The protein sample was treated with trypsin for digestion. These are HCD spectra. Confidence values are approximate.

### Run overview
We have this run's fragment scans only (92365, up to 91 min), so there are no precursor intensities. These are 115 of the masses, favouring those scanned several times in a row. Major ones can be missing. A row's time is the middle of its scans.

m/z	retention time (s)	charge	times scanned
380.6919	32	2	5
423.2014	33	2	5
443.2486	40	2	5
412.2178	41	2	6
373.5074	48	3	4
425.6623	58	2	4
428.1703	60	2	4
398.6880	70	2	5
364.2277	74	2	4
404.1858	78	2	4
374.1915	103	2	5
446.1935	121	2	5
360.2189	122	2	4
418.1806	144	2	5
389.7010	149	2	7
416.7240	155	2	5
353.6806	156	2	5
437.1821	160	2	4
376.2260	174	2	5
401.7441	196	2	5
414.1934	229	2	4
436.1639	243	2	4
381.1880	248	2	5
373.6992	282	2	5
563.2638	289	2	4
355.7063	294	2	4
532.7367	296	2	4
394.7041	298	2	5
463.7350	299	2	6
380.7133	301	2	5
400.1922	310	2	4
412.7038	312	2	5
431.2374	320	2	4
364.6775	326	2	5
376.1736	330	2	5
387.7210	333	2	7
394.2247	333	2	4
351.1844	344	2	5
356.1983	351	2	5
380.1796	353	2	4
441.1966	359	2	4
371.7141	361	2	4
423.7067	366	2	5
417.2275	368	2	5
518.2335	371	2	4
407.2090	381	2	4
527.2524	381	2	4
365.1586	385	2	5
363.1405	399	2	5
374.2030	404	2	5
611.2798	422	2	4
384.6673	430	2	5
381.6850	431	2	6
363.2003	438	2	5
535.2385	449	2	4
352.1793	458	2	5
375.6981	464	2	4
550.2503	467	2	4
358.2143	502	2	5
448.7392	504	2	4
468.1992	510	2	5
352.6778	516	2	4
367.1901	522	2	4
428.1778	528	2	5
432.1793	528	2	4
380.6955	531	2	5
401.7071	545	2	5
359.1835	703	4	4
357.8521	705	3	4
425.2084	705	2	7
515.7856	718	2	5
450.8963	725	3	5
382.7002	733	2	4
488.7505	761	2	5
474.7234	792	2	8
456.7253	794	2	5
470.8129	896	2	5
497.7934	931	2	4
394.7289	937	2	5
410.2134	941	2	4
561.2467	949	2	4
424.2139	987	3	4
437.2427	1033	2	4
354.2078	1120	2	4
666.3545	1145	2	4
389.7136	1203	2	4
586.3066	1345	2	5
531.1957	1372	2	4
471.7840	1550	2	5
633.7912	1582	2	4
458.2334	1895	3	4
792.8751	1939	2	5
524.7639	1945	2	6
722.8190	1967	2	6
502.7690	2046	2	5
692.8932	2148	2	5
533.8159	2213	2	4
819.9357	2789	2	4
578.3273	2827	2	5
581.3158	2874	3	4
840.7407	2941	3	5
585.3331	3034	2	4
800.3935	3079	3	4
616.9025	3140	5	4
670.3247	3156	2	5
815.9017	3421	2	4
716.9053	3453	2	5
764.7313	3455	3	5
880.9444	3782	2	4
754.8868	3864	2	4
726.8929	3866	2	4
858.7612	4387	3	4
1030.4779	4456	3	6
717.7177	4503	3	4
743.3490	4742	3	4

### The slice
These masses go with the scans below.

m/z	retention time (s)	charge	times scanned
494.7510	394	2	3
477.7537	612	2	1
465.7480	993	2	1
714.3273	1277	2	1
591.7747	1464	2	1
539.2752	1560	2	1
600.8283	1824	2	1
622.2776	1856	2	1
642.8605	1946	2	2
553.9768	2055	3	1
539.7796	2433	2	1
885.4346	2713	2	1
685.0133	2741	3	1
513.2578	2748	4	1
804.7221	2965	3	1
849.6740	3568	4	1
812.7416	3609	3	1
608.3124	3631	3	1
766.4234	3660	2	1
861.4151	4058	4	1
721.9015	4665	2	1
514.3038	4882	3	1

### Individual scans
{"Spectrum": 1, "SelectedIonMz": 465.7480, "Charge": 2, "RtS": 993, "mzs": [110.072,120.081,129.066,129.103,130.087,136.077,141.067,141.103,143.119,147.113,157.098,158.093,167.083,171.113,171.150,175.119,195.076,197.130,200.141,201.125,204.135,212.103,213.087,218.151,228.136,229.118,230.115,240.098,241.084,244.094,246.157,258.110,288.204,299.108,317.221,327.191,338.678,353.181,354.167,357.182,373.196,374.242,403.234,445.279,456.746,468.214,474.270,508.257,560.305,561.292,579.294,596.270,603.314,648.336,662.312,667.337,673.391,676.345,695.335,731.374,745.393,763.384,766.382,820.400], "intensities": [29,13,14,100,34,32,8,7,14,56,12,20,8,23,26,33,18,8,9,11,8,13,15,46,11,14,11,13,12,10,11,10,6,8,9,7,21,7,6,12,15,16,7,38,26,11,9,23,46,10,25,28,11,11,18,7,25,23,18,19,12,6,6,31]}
Possible sequences:
1) QELDAGVAK	confident, 99%
Fragment ions:
129.103 y1-H2O
147.113 y1
218.151 y2
560.305 y6
445.279 y5
130.087 y1-NH3
596.270 b6-H2O
456.746 precursor-H2O^2+
673.391 y7
695.335 b7-H2O
374.242 y4
240.098 b2-H2O
241.084 b2-NH3
468.214 b4-H2O
230.115 a2
201.125 y2-NH3
228.136 int(AGV)
244.094 int(DAG)
258.110 b2
200.141 y2-H2O
317.221 y3
353.181 b3-H2O
766.382 b8-H2O
354.167 b3-NH3

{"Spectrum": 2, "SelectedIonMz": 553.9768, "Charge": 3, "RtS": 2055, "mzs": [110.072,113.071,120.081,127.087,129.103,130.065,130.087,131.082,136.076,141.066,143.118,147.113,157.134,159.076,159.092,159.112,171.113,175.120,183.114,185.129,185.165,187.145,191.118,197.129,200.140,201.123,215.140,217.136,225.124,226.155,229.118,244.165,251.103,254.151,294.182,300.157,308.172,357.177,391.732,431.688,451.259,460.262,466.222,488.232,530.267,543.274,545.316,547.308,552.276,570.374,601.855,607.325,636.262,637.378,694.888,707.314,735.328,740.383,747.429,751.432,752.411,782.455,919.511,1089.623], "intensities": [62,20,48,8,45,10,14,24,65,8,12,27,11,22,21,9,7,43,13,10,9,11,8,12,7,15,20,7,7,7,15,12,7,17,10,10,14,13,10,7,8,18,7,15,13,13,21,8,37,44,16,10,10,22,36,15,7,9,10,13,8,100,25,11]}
Possible sequences:
1) GTLDAIGLHPDGPIKR	confident, 99%
Fragment ions:
782.455 y7
110.072 imm H
570.374 y5
175.120 y1
694.888 y13^2+
919.511 y8
131.082 a2
637.378 y12^2+
159.076 b2
545.316 y10^2+
215.140 int(TL)
460.262 y8^2+
254.151 b3-H2O
601.855 y11^2+
201.123 int(LD-CO)
229.118 int(LD)
308.172 int(GLH)
357.177 int(DAIG)
751.432 y14^2+
197.129 int(TL-H2O)
143.118 int(IG-CO)
244.165 a3
187.145 int(TL-CO)
157.134 int(AI-CO)
1089.623 y10
300.157 int(LDA)
185.129 int(AI)
391.732 y7^2+
141.066 b2-H2O
451.259 y8-H2O^2+
171.113 int(IG)
200.140 y3-NH3^2+

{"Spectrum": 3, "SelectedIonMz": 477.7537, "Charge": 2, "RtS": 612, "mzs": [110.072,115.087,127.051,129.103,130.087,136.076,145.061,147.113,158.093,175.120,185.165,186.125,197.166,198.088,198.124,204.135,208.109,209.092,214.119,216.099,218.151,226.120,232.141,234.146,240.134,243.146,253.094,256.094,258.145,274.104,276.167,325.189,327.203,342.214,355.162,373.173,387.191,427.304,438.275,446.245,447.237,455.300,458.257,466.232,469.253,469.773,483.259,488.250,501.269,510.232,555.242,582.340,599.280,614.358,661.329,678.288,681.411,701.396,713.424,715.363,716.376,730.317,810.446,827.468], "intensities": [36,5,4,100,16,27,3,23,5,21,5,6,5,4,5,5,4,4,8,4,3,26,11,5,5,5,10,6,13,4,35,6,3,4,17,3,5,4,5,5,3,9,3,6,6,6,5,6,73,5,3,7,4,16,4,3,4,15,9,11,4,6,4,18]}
Possible sequences:
1) GSEVLGHAGK	confident, 99%
Fragment ions:
129.103 y1-H2O
110.072 imm H
147.113 y1
355.162 b4-H2O
130.087 y1-NH3
258.145 y3-NH3
582.340 y6
469.253 y5
186.125 y2-H2O
256.094 b3-H2O
204.135 y2
810.446 y8
127.051 b2-H2O
681.411 y7
274.104 b3
145.061 b2
373.173 b4

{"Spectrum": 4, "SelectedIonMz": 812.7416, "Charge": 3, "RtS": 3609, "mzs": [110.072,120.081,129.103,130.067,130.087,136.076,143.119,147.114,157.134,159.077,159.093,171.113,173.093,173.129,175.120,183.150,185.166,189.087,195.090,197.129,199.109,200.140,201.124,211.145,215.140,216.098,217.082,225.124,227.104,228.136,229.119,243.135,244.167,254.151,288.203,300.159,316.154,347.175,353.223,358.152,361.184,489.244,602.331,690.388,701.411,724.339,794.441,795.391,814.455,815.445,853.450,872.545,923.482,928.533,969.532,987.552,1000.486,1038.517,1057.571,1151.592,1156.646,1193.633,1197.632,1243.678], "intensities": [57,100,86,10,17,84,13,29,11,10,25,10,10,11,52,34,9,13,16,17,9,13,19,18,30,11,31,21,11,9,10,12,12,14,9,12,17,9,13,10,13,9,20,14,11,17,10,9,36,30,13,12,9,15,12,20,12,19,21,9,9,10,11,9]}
Possible sequences:
1) KGYEVLYM[Oxidation]VDAIDEYSVGQLK	fairly confident, 90%
Fragment ions:
129.103 y1-H2O
136.076 imm Y
147.114 y1
1038.517 y9
130.087 y1-NH3
690.388 b6
853.450 b7
1000.486 b8
794.441 y7
923.482 y8
1151.592 y10

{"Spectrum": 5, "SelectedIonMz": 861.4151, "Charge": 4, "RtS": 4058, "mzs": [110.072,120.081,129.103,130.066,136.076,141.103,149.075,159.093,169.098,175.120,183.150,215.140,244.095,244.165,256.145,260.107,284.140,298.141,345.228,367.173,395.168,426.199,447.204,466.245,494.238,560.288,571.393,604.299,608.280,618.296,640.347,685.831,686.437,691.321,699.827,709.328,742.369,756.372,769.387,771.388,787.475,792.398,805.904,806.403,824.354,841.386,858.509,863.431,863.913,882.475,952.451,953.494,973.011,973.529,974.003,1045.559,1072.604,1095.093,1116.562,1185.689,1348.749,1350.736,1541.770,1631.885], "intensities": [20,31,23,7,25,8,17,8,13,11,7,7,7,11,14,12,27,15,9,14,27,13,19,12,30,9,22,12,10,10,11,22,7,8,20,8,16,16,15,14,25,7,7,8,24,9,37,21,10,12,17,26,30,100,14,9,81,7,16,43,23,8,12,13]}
Possible sequences:
1) MQGFNVLHPMGWDAFGLPAEQYAIETGTHPK	fairly confident, 90%
Fragment ions:
120.081 imm F
953.494 y9
136.076 imm Y
129.103 y1-H2O
699.827 b12^2+
110.072 imm H
1116.562 y10
298.141 int(PAE)
769.387 y7
771.388 y14^2+
426.199 int(PAEQ)
1541.770 y14
882.475 y8
260.107 b2
640.347 y6
244.165 y2
691.321 b12-NH3^2+
159.093 imm W

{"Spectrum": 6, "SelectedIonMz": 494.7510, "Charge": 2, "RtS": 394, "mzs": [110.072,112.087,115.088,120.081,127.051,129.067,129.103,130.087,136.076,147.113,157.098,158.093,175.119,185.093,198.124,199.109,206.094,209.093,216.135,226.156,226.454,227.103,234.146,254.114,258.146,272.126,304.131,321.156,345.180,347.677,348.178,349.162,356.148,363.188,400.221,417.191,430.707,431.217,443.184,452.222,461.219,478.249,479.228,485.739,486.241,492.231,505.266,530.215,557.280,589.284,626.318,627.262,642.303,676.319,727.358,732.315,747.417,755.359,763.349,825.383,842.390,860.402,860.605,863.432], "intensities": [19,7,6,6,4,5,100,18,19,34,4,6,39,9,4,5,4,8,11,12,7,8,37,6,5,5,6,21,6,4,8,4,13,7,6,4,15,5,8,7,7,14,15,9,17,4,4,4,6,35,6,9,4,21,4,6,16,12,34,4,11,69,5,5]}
Possible sequences:
1) KPSSPEESK	confident, 99%
Fragment ions:
129.103 y1-H2O
860.402 y8
234.146 y2
589.284 y5
147.113 y1
763.349 y7
676.319 y6
130.087 y1-NH3
486.241 precursor-NH3^2+
430.707 y8^2+
356.148 int(PEE)
755.359 b7
226.156 b2
842.390 b8
216.135 y2-H2O
627.262 int(PSSPEE)
185.093 int(PS)
227.103 int(PE)
209.093 int(PE-H2O)
363.188 y3
345.180 y3-H2O
626.318 b6
254.114 int(PSS-H2O)
400.221 b4
272.126 int(PSS)
199.109 int(PE-CO)
157.098 int(PS-CO)
492.231 y4

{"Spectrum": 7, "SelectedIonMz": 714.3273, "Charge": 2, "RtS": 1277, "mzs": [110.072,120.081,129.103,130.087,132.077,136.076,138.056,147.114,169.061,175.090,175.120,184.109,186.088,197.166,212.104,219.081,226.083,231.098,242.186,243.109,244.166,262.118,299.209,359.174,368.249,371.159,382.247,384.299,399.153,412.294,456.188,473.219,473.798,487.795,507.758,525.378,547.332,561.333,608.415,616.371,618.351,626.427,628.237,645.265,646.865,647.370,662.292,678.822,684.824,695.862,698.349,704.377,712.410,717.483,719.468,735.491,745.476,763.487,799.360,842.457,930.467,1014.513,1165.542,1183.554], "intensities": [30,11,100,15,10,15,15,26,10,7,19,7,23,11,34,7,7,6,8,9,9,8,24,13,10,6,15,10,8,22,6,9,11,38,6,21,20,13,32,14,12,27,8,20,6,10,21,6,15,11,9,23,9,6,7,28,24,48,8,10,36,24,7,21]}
Possible sequences:
1) NQAESVMYQTEK	fairly confident, 90%
Fragment ions:
129.103 y1-H2O
147.114 y1
130.087 y1-NH3
136.076 imm Y
243.109 b2
799.360 y6
226.083 b2-NH3

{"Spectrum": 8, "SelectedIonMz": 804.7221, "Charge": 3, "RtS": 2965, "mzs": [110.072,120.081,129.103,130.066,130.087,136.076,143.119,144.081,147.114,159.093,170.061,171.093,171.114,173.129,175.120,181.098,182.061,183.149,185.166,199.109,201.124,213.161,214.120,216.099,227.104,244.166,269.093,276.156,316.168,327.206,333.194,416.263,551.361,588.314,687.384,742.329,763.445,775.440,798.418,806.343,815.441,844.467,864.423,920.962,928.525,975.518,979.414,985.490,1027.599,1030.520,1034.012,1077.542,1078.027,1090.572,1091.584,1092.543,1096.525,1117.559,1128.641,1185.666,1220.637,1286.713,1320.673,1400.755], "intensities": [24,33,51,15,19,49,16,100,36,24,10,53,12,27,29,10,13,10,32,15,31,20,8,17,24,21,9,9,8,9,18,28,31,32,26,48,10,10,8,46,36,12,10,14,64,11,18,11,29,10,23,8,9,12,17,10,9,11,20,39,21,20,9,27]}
Possible sequences:
1) RDFSDEASALTESDIEETLRK	fairly confident, 90%
Fragment ions:
129.103 y1-H2O
147.114 y1
120.081 imm F
130.087 y1-NH3
979.414 b9
1090.572 y9
775.440 y6
1320.673 y11

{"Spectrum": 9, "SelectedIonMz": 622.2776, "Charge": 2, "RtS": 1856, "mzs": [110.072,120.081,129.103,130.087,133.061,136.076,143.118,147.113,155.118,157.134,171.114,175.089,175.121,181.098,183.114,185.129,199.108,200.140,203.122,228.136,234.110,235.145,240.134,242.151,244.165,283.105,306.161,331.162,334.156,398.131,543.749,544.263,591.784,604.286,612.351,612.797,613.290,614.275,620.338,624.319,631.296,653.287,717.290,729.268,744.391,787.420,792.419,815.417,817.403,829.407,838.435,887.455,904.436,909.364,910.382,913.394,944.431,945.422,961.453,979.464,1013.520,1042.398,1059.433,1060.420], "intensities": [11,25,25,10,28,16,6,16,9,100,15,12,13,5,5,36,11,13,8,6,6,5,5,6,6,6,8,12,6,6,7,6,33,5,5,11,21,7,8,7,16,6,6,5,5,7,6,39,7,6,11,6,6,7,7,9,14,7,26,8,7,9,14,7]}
Possible sequences: unassigned

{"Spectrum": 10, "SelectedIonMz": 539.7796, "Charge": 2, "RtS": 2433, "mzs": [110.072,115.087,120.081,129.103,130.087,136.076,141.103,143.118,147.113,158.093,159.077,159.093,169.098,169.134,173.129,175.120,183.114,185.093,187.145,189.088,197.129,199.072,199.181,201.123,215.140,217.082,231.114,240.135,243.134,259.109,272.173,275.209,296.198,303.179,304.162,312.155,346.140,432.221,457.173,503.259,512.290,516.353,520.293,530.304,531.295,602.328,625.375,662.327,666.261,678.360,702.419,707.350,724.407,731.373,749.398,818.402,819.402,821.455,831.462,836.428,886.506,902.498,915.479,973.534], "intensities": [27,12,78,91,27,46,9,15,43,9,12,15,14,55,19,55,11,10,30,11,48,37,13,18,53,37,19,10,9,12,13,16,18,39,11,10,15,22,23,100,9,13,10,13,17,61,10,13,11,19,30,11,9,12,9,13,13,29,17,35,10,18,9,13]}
Possible sequences:
1) EISAFLDQR	confident, 99%
Fragment ions:
120.081 imm F
175.120 y1
215.140 a2
303.179 y2
836.428 y7
678.360 y5
531.295 y4
819.402 y7-NH3
312.155 b3-H2O
243.134 b2
158.093 y1-NH3
749.398 y6

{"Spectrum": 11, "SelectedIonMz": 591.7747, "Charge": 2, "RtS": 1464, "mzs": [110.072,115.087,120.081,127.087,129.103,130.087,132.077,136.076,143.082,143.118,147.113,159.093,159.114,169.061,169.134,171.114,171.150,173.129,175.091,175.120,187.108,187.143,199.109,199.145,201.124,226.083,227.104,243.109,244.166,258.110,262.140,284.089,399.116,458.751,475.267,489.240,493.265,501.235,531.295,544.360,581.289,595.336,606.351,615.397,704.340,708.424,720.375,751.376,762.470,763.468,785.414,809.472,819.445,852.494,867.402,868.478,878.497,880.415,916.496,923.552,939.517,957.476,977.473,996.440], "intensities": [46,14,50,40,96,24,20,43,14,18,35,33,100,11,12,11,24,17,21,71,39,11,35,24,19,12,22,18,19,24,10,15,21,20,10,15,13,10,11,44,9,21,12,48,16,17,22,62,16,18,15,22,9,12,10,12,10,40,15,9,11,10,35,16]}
Possible sequences:
1) SVEYWQQDK	confident, 98%
Fragment ions:
159.114 a2
129.103 y1-H2O
136.076 imm Y
187.108 b2
147.113 y1
159.093 imm W
130.087 y1-NH3
996.440 y7
704.340 y5
867.402 y6
501.235 y4-NH3
262.140 y2

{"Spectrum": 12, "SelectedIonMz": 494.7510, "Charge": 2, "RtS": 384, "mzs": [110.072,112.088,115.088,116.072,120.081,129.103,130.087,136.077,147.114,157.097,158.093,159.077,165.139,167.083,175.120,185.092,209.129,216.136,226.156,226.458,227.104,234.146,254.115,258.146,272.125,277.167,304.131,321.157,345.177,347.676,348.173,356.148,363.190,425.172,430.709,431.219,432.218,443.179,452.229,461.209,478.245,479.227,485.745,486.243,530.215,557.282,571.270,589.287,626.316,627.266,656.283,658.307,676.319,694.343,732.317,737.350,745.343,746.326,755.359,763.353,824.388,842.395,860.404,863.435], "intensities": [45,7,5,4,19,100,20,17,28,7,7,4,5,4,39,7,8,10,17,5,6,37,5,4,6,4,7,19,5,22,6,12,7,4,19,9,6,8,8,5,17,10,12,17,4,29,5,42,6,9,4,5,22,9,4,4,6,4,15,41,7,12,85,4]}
The same precursor as scan 6 and at about the same time. Shared peaks include that scan's y1, y2, y3, y5, y6, y7, y8 and y8^2+.
Possible sequences:
1) KPSSPEESK	confident, 99%
Fragment ions:
129.103 y1-H2O
860.404 y8
589.287 y5
763.353 y7
234.146 y2
147.114 y1
676.319 y6
130.087 y1-NH3
430.709 y8^2+
486.243 precursor-NH3^2+
226.156 b2
755.359 b7
842.395 b8
485.745 precursor-H2O^2+
356.148 int(PEE)
216.136 y2-H2O
627.266 int(PSSPEE)
443.179 int(SPEE)
209.129 b2-NH3
185.092 int(PS)
363.190 y3
157.097 int(PS-CO)
824.388 b8-H2O
272.125 int(PSS)
626.316 b6
745.343 y7-H2O
227.104 int(PE)
345.177 y3-H2O
254.115 int(PSS-H2O)
571.270 y5-H2O
658.307 y6-H2O
167.083 int(PS-H2O)
737.350 b7-H2O
746.326 y7-NH3

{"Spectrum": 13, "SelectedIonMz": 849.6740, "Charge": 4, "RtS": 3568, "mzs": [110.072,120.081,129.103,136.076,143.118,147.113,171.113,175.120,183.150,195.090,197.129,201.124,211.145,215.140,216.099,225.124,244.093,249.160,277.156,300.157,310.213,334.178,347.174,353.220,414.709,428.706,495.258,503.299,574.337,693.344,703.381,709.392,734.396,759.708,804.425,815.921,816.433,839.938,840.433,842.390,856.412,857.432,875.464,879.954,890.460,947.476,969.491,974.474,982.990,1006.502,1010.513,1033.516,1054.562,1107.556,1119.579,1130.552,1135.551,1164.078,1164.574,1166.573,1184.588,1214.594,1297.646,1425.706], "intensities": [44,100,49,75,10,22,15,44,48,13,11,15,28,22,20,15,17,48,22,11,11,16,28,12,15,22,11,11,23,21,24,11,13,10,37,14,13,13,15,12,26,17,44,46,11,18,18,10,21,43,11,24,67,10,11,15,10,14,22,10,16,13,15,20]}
Possible sequences:
1) NPQHLLLEAVHSAGYAGPYGNSLMATEATINR	fairly confident, 90%
Fragment ions:
136.076 imm Y
879.954 b17^2+
875.464 y8
175.120 y1
110.072 imm H
1006.502 y9
804.425 y7
703.381 b6
574.337 y5
216.099 int(SAG)
1130.552 b22-NH3^2+
815.921 b15^2+
734.396 b14^2+
503.299 y4
1119.579 y10
300.157 int(EAV)
759.708 b22^3+

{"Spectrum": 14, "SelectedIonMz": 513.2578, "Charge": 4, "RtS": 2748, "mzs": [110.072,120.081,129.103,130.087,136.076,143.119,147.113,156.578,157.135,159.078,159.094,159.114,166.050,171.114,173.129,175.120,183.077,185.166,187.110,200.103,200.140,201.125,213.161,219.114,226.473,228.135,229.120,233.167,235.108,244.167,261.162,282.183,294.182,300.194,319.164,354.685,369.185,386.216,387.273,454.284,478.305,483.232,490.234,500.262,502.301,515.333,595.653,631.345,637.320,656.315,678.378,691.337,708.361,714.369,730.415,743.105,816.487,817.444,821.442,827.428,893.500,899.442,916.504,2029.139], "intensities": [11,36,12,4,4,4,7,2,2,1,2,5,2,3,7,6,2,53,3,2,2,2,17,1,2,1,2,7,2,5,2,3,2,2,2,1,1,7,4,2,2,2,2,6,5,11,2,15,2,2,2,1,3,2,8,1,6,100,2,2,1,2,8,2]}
Possible sequences:
1) AQGVFHVDMIMLAHNPGGR	fairly confident, 90%
Fragment ions:
120.081 imm F
110.072 imm H
386.216 y4
175.120 y1
500.262 y5
708.361 y7
319.164 y6^2+
637.320 y6
821.442 y8
183.077 b2-NH3
483.232 y5-NH3
656.315 y12^2+
200.103 b2
691.337 y7-NH3
369.185 y4-NH3
354.685 y7^2+

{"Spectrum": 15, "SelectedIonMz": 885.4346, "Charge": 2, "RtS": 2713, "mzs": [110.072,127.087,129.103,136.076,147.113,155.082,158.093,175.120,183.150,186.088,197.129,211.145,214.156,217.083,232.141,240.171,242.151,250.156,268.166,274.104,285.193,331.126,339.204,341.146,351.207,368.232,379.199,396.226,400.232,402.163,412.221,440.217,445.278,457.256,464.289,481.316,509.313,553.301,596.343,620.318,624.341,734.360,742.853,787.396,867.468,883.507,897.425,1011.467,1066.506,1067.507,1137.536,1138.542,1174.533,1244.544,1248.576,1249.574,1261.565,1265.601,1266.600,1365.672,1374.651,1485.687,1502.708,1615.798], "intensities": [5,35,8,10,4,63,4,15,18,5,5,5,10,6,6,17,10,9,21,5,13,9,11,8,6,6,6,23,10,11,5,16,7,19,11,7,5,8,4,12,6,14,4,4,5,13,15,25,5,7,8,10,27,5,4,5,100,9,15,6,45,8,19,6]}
Possible sequences:
1) GPIQISYNYNYGPAGR	confident, 98%
Fragment ions:
1261.565 y11
155.082 b2
1374.651 y12
127.087 a2
1174.533 y10
1011.467 y9
396.226 b4
268.166 b3
457.256 y5
1502.708 y13
183.150 int(PI-CO)
240.171 a3
175.120 y1
897.425 y8
734.360 y7
620.318 y6
339.204 int(PIQ)
214.156 int(IQ-CO)
400.232 y4
242.151 int(IQ)
136.076 imm Y
250.156 b3-H2O
1485.687 y13-NH3
481.316 a5
232.141 y2
1615.798 y14
379.199 b4-NH3
368.232 a4
1244.544 y11-NH3
211.145 int(PI)
509.313 b5
742.853 y13-H2O^2+
158.093 y1-NH3
596.343 b6

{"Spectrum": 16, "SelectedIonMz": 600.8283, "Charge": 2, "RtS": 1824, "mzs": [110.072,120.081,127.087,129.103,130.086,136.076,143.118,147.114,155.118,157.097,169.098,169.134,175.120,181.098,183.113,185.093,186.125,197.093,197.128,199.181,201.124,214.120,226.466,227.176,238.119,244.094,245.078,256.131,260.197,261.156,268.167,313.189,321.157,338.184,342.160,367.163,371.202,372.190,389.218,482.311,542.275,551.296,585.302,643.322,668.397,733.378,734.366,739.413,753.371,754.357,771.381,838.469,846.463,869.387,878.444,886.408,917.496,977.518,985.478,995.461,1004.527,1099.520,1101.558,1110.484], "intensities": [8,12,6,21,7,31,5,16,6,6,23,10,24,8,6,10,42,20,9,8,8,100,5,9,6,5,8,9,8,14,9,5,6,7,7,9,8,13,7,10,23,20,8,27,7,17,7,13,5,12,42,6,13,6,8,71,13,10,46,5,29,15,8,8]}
Possible sequences:
1) VPSALTQDELK	confident, 99%
Fragment ions:
1004.527 y9
129.103 y1-H2O
551.296 y10^2+
733.378 y6
147.114 y1
917.496 y8
846.463 y7
169.134 a2
197.128 b2
260.197 y2
130.086 y1-NH3

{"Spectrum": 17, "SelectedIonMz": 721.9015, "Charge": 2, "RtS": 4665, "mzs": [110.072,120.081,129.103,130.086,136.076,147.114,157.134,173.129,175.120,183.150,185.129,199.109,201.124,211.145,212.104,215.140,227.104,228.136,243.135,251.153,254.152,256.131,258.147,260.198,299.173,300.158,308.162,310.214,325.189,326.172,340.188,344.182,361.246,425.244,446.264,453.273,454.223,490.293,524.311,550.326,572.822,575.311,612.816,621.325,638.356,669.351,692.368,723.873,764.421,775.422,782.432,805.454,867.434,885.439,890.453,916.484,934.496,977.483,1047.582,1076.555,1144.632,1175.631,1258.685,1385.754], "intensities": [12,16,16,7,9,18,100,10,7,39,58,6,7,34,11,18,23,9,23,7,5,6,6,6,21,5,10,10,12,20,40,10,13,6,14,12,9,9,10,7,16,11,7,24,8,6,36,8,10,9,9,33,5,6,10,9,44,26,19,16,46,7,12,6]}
Possible sequences:
1) AINPLELAM[Oxidation]E[Methyl]ALK	fairly confident, 85%
Fragment ions:
157.134 a2
185.129 b2
1144.632 y10
934.496 y8
340.188 int(PLE)
183.150 int(PL-CO)
692.368 y6
211.145 int(PL)
805.454 y7
621.325 y5
243.135 int(LE)
299.173 b3
1047.582 y9
215.140 int(LE-CO)
147.114 y1
572.822 y10^2+
129.103 y1-H2O
325.189 int(INP)
1258.685 y11
453.273 int(PLEL)
212.104 int(NP)
524.311 int(PLELA)
916.484 y8-H2O
228.136 int(IN)
638.356 b6
130.086 y1-NH3
260.198 y2

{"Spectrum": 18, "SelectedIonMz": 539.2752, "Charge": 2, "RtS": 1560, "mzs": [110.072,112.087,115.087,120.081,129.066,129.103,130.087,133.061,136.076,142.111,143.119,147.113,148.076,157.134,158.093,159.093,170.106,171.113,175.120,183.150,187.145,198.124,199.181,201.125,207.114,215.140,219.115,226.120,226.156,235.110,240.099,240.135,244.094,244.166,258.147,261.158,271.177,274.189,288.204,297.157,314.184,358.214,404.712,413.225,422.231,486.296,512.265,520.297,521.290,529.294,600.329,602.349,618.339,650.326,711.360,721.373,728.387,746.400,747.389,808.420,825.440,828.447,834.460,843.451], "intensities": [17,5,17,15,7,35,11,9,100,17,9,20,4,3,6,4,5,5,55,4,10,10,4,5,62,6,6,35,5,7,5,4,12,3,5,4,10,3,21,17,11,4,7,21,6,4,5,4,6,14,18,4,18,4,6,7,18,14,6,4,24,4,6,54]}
Possible sequences:
1) DQLASLSSEK	fairly confident, 90%
Fragment ions:
129.103 y1-H2O
147.113 y1
244.094 b2
130.087 y1-NH3
721.373 y7
834.460 y8
258.147 y2-H2O

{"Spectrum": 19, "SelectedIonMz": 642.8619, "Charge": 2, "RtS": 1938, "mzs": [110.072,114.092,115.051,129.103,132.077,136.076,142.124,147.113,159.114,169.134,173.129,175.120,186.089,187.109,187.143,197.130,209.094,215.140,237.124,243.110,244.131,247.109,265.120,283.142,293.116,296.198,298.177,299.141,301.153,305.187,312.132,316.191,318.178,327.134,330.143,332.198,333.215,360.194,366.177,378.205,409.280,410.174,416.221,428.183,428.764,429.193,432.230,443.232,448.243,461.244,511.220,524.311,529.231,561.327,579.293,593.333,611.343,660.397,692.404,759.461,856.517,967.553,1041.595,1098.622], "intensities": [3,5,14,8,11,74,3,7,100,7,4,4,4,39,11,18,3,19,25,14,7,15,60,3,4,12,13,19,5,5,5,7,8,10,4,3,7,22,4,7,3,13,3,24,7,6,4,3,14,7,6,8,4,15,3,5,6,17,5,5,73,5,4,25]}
Possible sequences:
1) SVGGQPVVIDSVK	confident, 99%
Fragment ions:
159.114 a2
856.517 y8
187.109 b2
1098.622 y11
660.397 y6
561.327 y5
243.110 int(GGQ)
448.243 y4
296.198 int(PVV)
524.311 int(PVVID)
129.103 y1-H2O
316.191 y3-NH3
428.764 y8^2+
147.113 y1
333.215 y3
244.131 b3
611.343 int(PVVIDS)
967.553 y9-NH3
301.153 b4
759.461 y7
1041.595 y10
283.142 b4-H2O

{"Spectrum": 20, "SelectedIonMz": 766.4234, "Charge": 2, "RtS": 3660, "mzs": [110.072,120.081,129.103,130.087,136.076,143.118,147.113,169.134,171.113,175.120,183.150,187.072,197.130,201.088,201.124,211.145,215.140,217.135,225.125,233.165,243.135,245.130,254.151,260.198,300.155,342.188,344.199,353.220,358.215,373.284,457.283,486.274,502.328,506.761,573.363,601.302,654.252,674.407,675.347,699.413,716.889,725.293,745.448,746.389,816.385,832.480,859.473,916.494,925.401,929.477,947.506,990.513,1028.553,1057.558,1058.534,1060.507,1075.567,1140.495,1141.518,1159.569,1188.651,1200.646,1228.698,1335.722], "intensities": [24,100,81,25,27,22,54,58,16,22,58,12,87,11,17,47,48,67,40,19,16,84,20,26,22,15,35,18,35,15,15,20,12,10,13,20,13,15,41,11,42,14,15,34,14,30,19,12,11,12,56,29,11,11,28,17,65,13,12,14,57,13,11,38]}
Possible sequences:
1) VPFLQDSATAELLK	confident, 99%
Fragment ions:
120.081 imm F
197.130 b2
245.130 int(PF)
129.103 y1-H2O
217.135 int(PF-CO)
1075.567 y10
169.134 a2
1188.651 y11
947.506 y9
147.113 y1
215.140 int(EL-CO)
716.889 y13^2+
225.125 int(EL-H2O)
1335.722 y12
358.215 int(PFL)
344.199 b3
832.480 y8
1058.534 y10-NH3
260.198 y2
130.087 y1-NH3
486.274 int(PFLQ)
601.302 int(PFLQD)
243.135 int(EL)
674.407 y6
373.284 y3
745.448 y7
457.283 b4
1159.569 b11
573.363 y5
502.328 y4
1057.558 y10-H2O
201.088 int(AE)
Probably mixed in: ISMPIMIAPTAMQK (2+, m/z 766.41): b2 201.124, y6 675.347, y7 746.389, y8 859.473, y9 990.513, y11 1200.646

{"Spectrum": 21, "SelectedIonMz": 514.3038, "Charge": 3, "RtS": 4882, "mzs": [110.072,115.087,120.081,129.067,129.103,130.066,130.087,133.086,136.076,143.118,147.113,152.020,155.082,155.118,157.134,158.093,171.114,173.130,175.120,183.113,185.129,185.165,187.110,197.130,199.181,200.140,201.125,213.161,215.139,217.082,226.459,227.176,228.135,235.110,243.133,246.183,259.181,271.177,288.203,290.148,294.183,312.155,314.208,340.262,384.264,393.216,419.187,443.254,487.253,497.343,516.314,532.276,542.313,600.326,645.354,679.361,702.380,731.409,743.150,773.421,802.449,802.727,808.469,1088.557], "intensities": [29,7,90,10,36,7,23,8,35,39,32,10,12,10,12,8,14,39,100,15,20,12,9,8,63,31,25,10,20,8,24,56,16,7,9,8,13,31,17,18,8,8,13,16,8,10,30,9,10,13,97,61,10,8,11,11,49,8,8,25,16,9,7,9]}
Possible sequences:
1) LILLTDVAGILEDR	tentative, 50%
2) LLLLTDVAGILEDR	tentative, 50%
The I/L forms fit the peaks equally well.
Fragment ions (top candidate):
175.120 y1
199.181 a2
532.276 y4
227.176 b2
702.380 y6
419.187 y3
773.421 y7
290.148 y2
340.262 b3
228.135 int(VAG)
645.354 y5
1088.557 y10
443.254 int(LLTD)
158.093 y1-NH3

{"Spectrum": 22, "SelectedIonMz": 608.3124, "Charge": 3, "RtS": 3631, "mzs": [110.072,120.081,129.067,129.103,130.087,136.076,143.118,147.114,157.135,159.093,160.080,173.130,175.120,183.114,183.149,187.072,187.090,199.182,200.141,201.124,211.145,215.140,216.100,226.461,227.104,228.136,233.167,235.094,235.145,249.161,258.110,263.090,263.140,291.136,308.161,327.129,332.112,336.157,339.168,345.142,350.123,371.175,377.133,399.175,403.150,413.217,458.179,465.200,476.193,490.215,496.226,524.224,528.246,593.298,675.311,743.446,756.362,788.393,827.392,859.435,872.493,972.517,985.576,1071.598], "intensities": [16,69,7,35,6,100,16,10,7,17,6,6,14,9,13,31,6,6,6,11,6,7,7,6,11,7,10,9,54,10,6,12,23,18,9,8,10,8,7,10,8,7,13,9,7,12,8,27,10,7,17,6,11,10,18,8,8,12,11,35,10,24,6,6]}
Possible sequences:
1) VYLSSSDVIAIFDHEK	confident, 99%
Fragment ions:
136.076 imm Y
120.081 imm F
235.145 a2
129.103 y1-H2O
859.435 y7
972.517 y8
263.140 b2
675.311 y5
110.072 imm H
377.133 int(SSSD)
413.217 y3
788.393 y6
201.124 int(LS)
528.246 y4
147.114 y1
183.114 int(LS-H2O)
130.087 y1-NH3
1071.598 y9
173.130 int(LS-CO)

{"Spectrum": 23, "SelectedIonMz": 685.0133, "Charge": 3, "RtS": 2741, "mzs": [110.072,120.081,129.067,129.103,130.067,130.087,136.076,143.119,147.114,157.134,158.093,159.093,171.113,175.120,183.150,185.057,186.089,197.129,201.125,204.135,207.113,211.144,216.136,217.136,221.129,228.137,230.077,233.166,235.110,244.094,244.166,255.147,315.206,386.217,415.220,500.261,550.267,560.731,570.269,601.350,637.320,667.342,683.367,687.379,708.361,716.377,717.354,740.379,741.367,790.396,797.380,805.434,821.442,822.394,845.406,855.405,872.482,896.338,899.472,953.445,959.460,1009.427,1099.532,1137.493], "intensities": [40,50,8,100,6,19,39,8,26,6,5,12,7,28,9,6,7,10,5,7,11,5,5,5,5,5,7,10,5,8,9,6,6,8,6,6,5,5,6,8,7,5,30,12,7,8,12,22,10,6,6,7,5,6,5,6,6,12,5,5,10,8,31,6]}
Possible sequences:
1) AQ[Deamidated]GVFHVDMIMLAHNPGGR picked at isotope +2	leaning, 80%
Fragment ions:
120.081 imm F
110.072 imm H
1099.532 b10
175.120 y1
740.379 b7
386.217 y4
637.320 y6
708.361 y7
500.261 y5
855.405 b8
550.267 b10^2+
821.442 y8
158.093 y1-NH3

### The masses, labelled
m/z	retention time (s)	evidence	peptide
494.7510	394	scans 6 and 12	KPSSPEESK
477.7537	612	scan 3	GSEVLGHAGK
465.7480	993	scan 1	QELDAGVAK
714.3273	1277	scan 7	NQAESVMYQTEK
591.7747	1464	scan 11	SVEYWQQDK
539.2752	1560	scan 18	DQLASLSSEK
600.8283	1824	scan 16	VPSALTQDELK
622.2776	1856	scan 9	unknown
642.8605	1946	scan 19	SVGGQPVVIDSVK
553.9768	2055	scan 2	GTLDAIGLHPDGPIKR
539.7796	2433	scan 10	EISAFLDQR
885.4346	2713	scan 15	GPIQISYNYNYGPAGR
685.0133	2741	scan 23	AQ[Deamidated]GVFHVDMIMLAHNPGGR picked at isotope +2 (uncertain)
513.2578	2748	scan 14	AQGVFHVDMIMLAHNPGGR
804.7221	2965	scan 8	RDFSDEASALTESDIEETLRK
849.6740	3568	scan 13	NPQHLLLEAVHSAGYAGPYGNSLMATEATINR
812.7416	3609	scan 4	KGYEVLYM[Oxidation]VDAIDEYSVGQLK
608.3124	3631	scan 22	VYLSSSDVIAIFDHEK
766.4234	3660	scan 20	VPFLQDSATAELLK
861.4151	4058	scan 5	MQGFNVLHPMGWDAFGLPAEQYAIETGTHPK
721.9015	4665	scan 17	AINPLELAM[Oxidation]E[Methyl]ALK
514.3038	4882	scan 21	LILLTDVAGILEDR (I or L uncertain)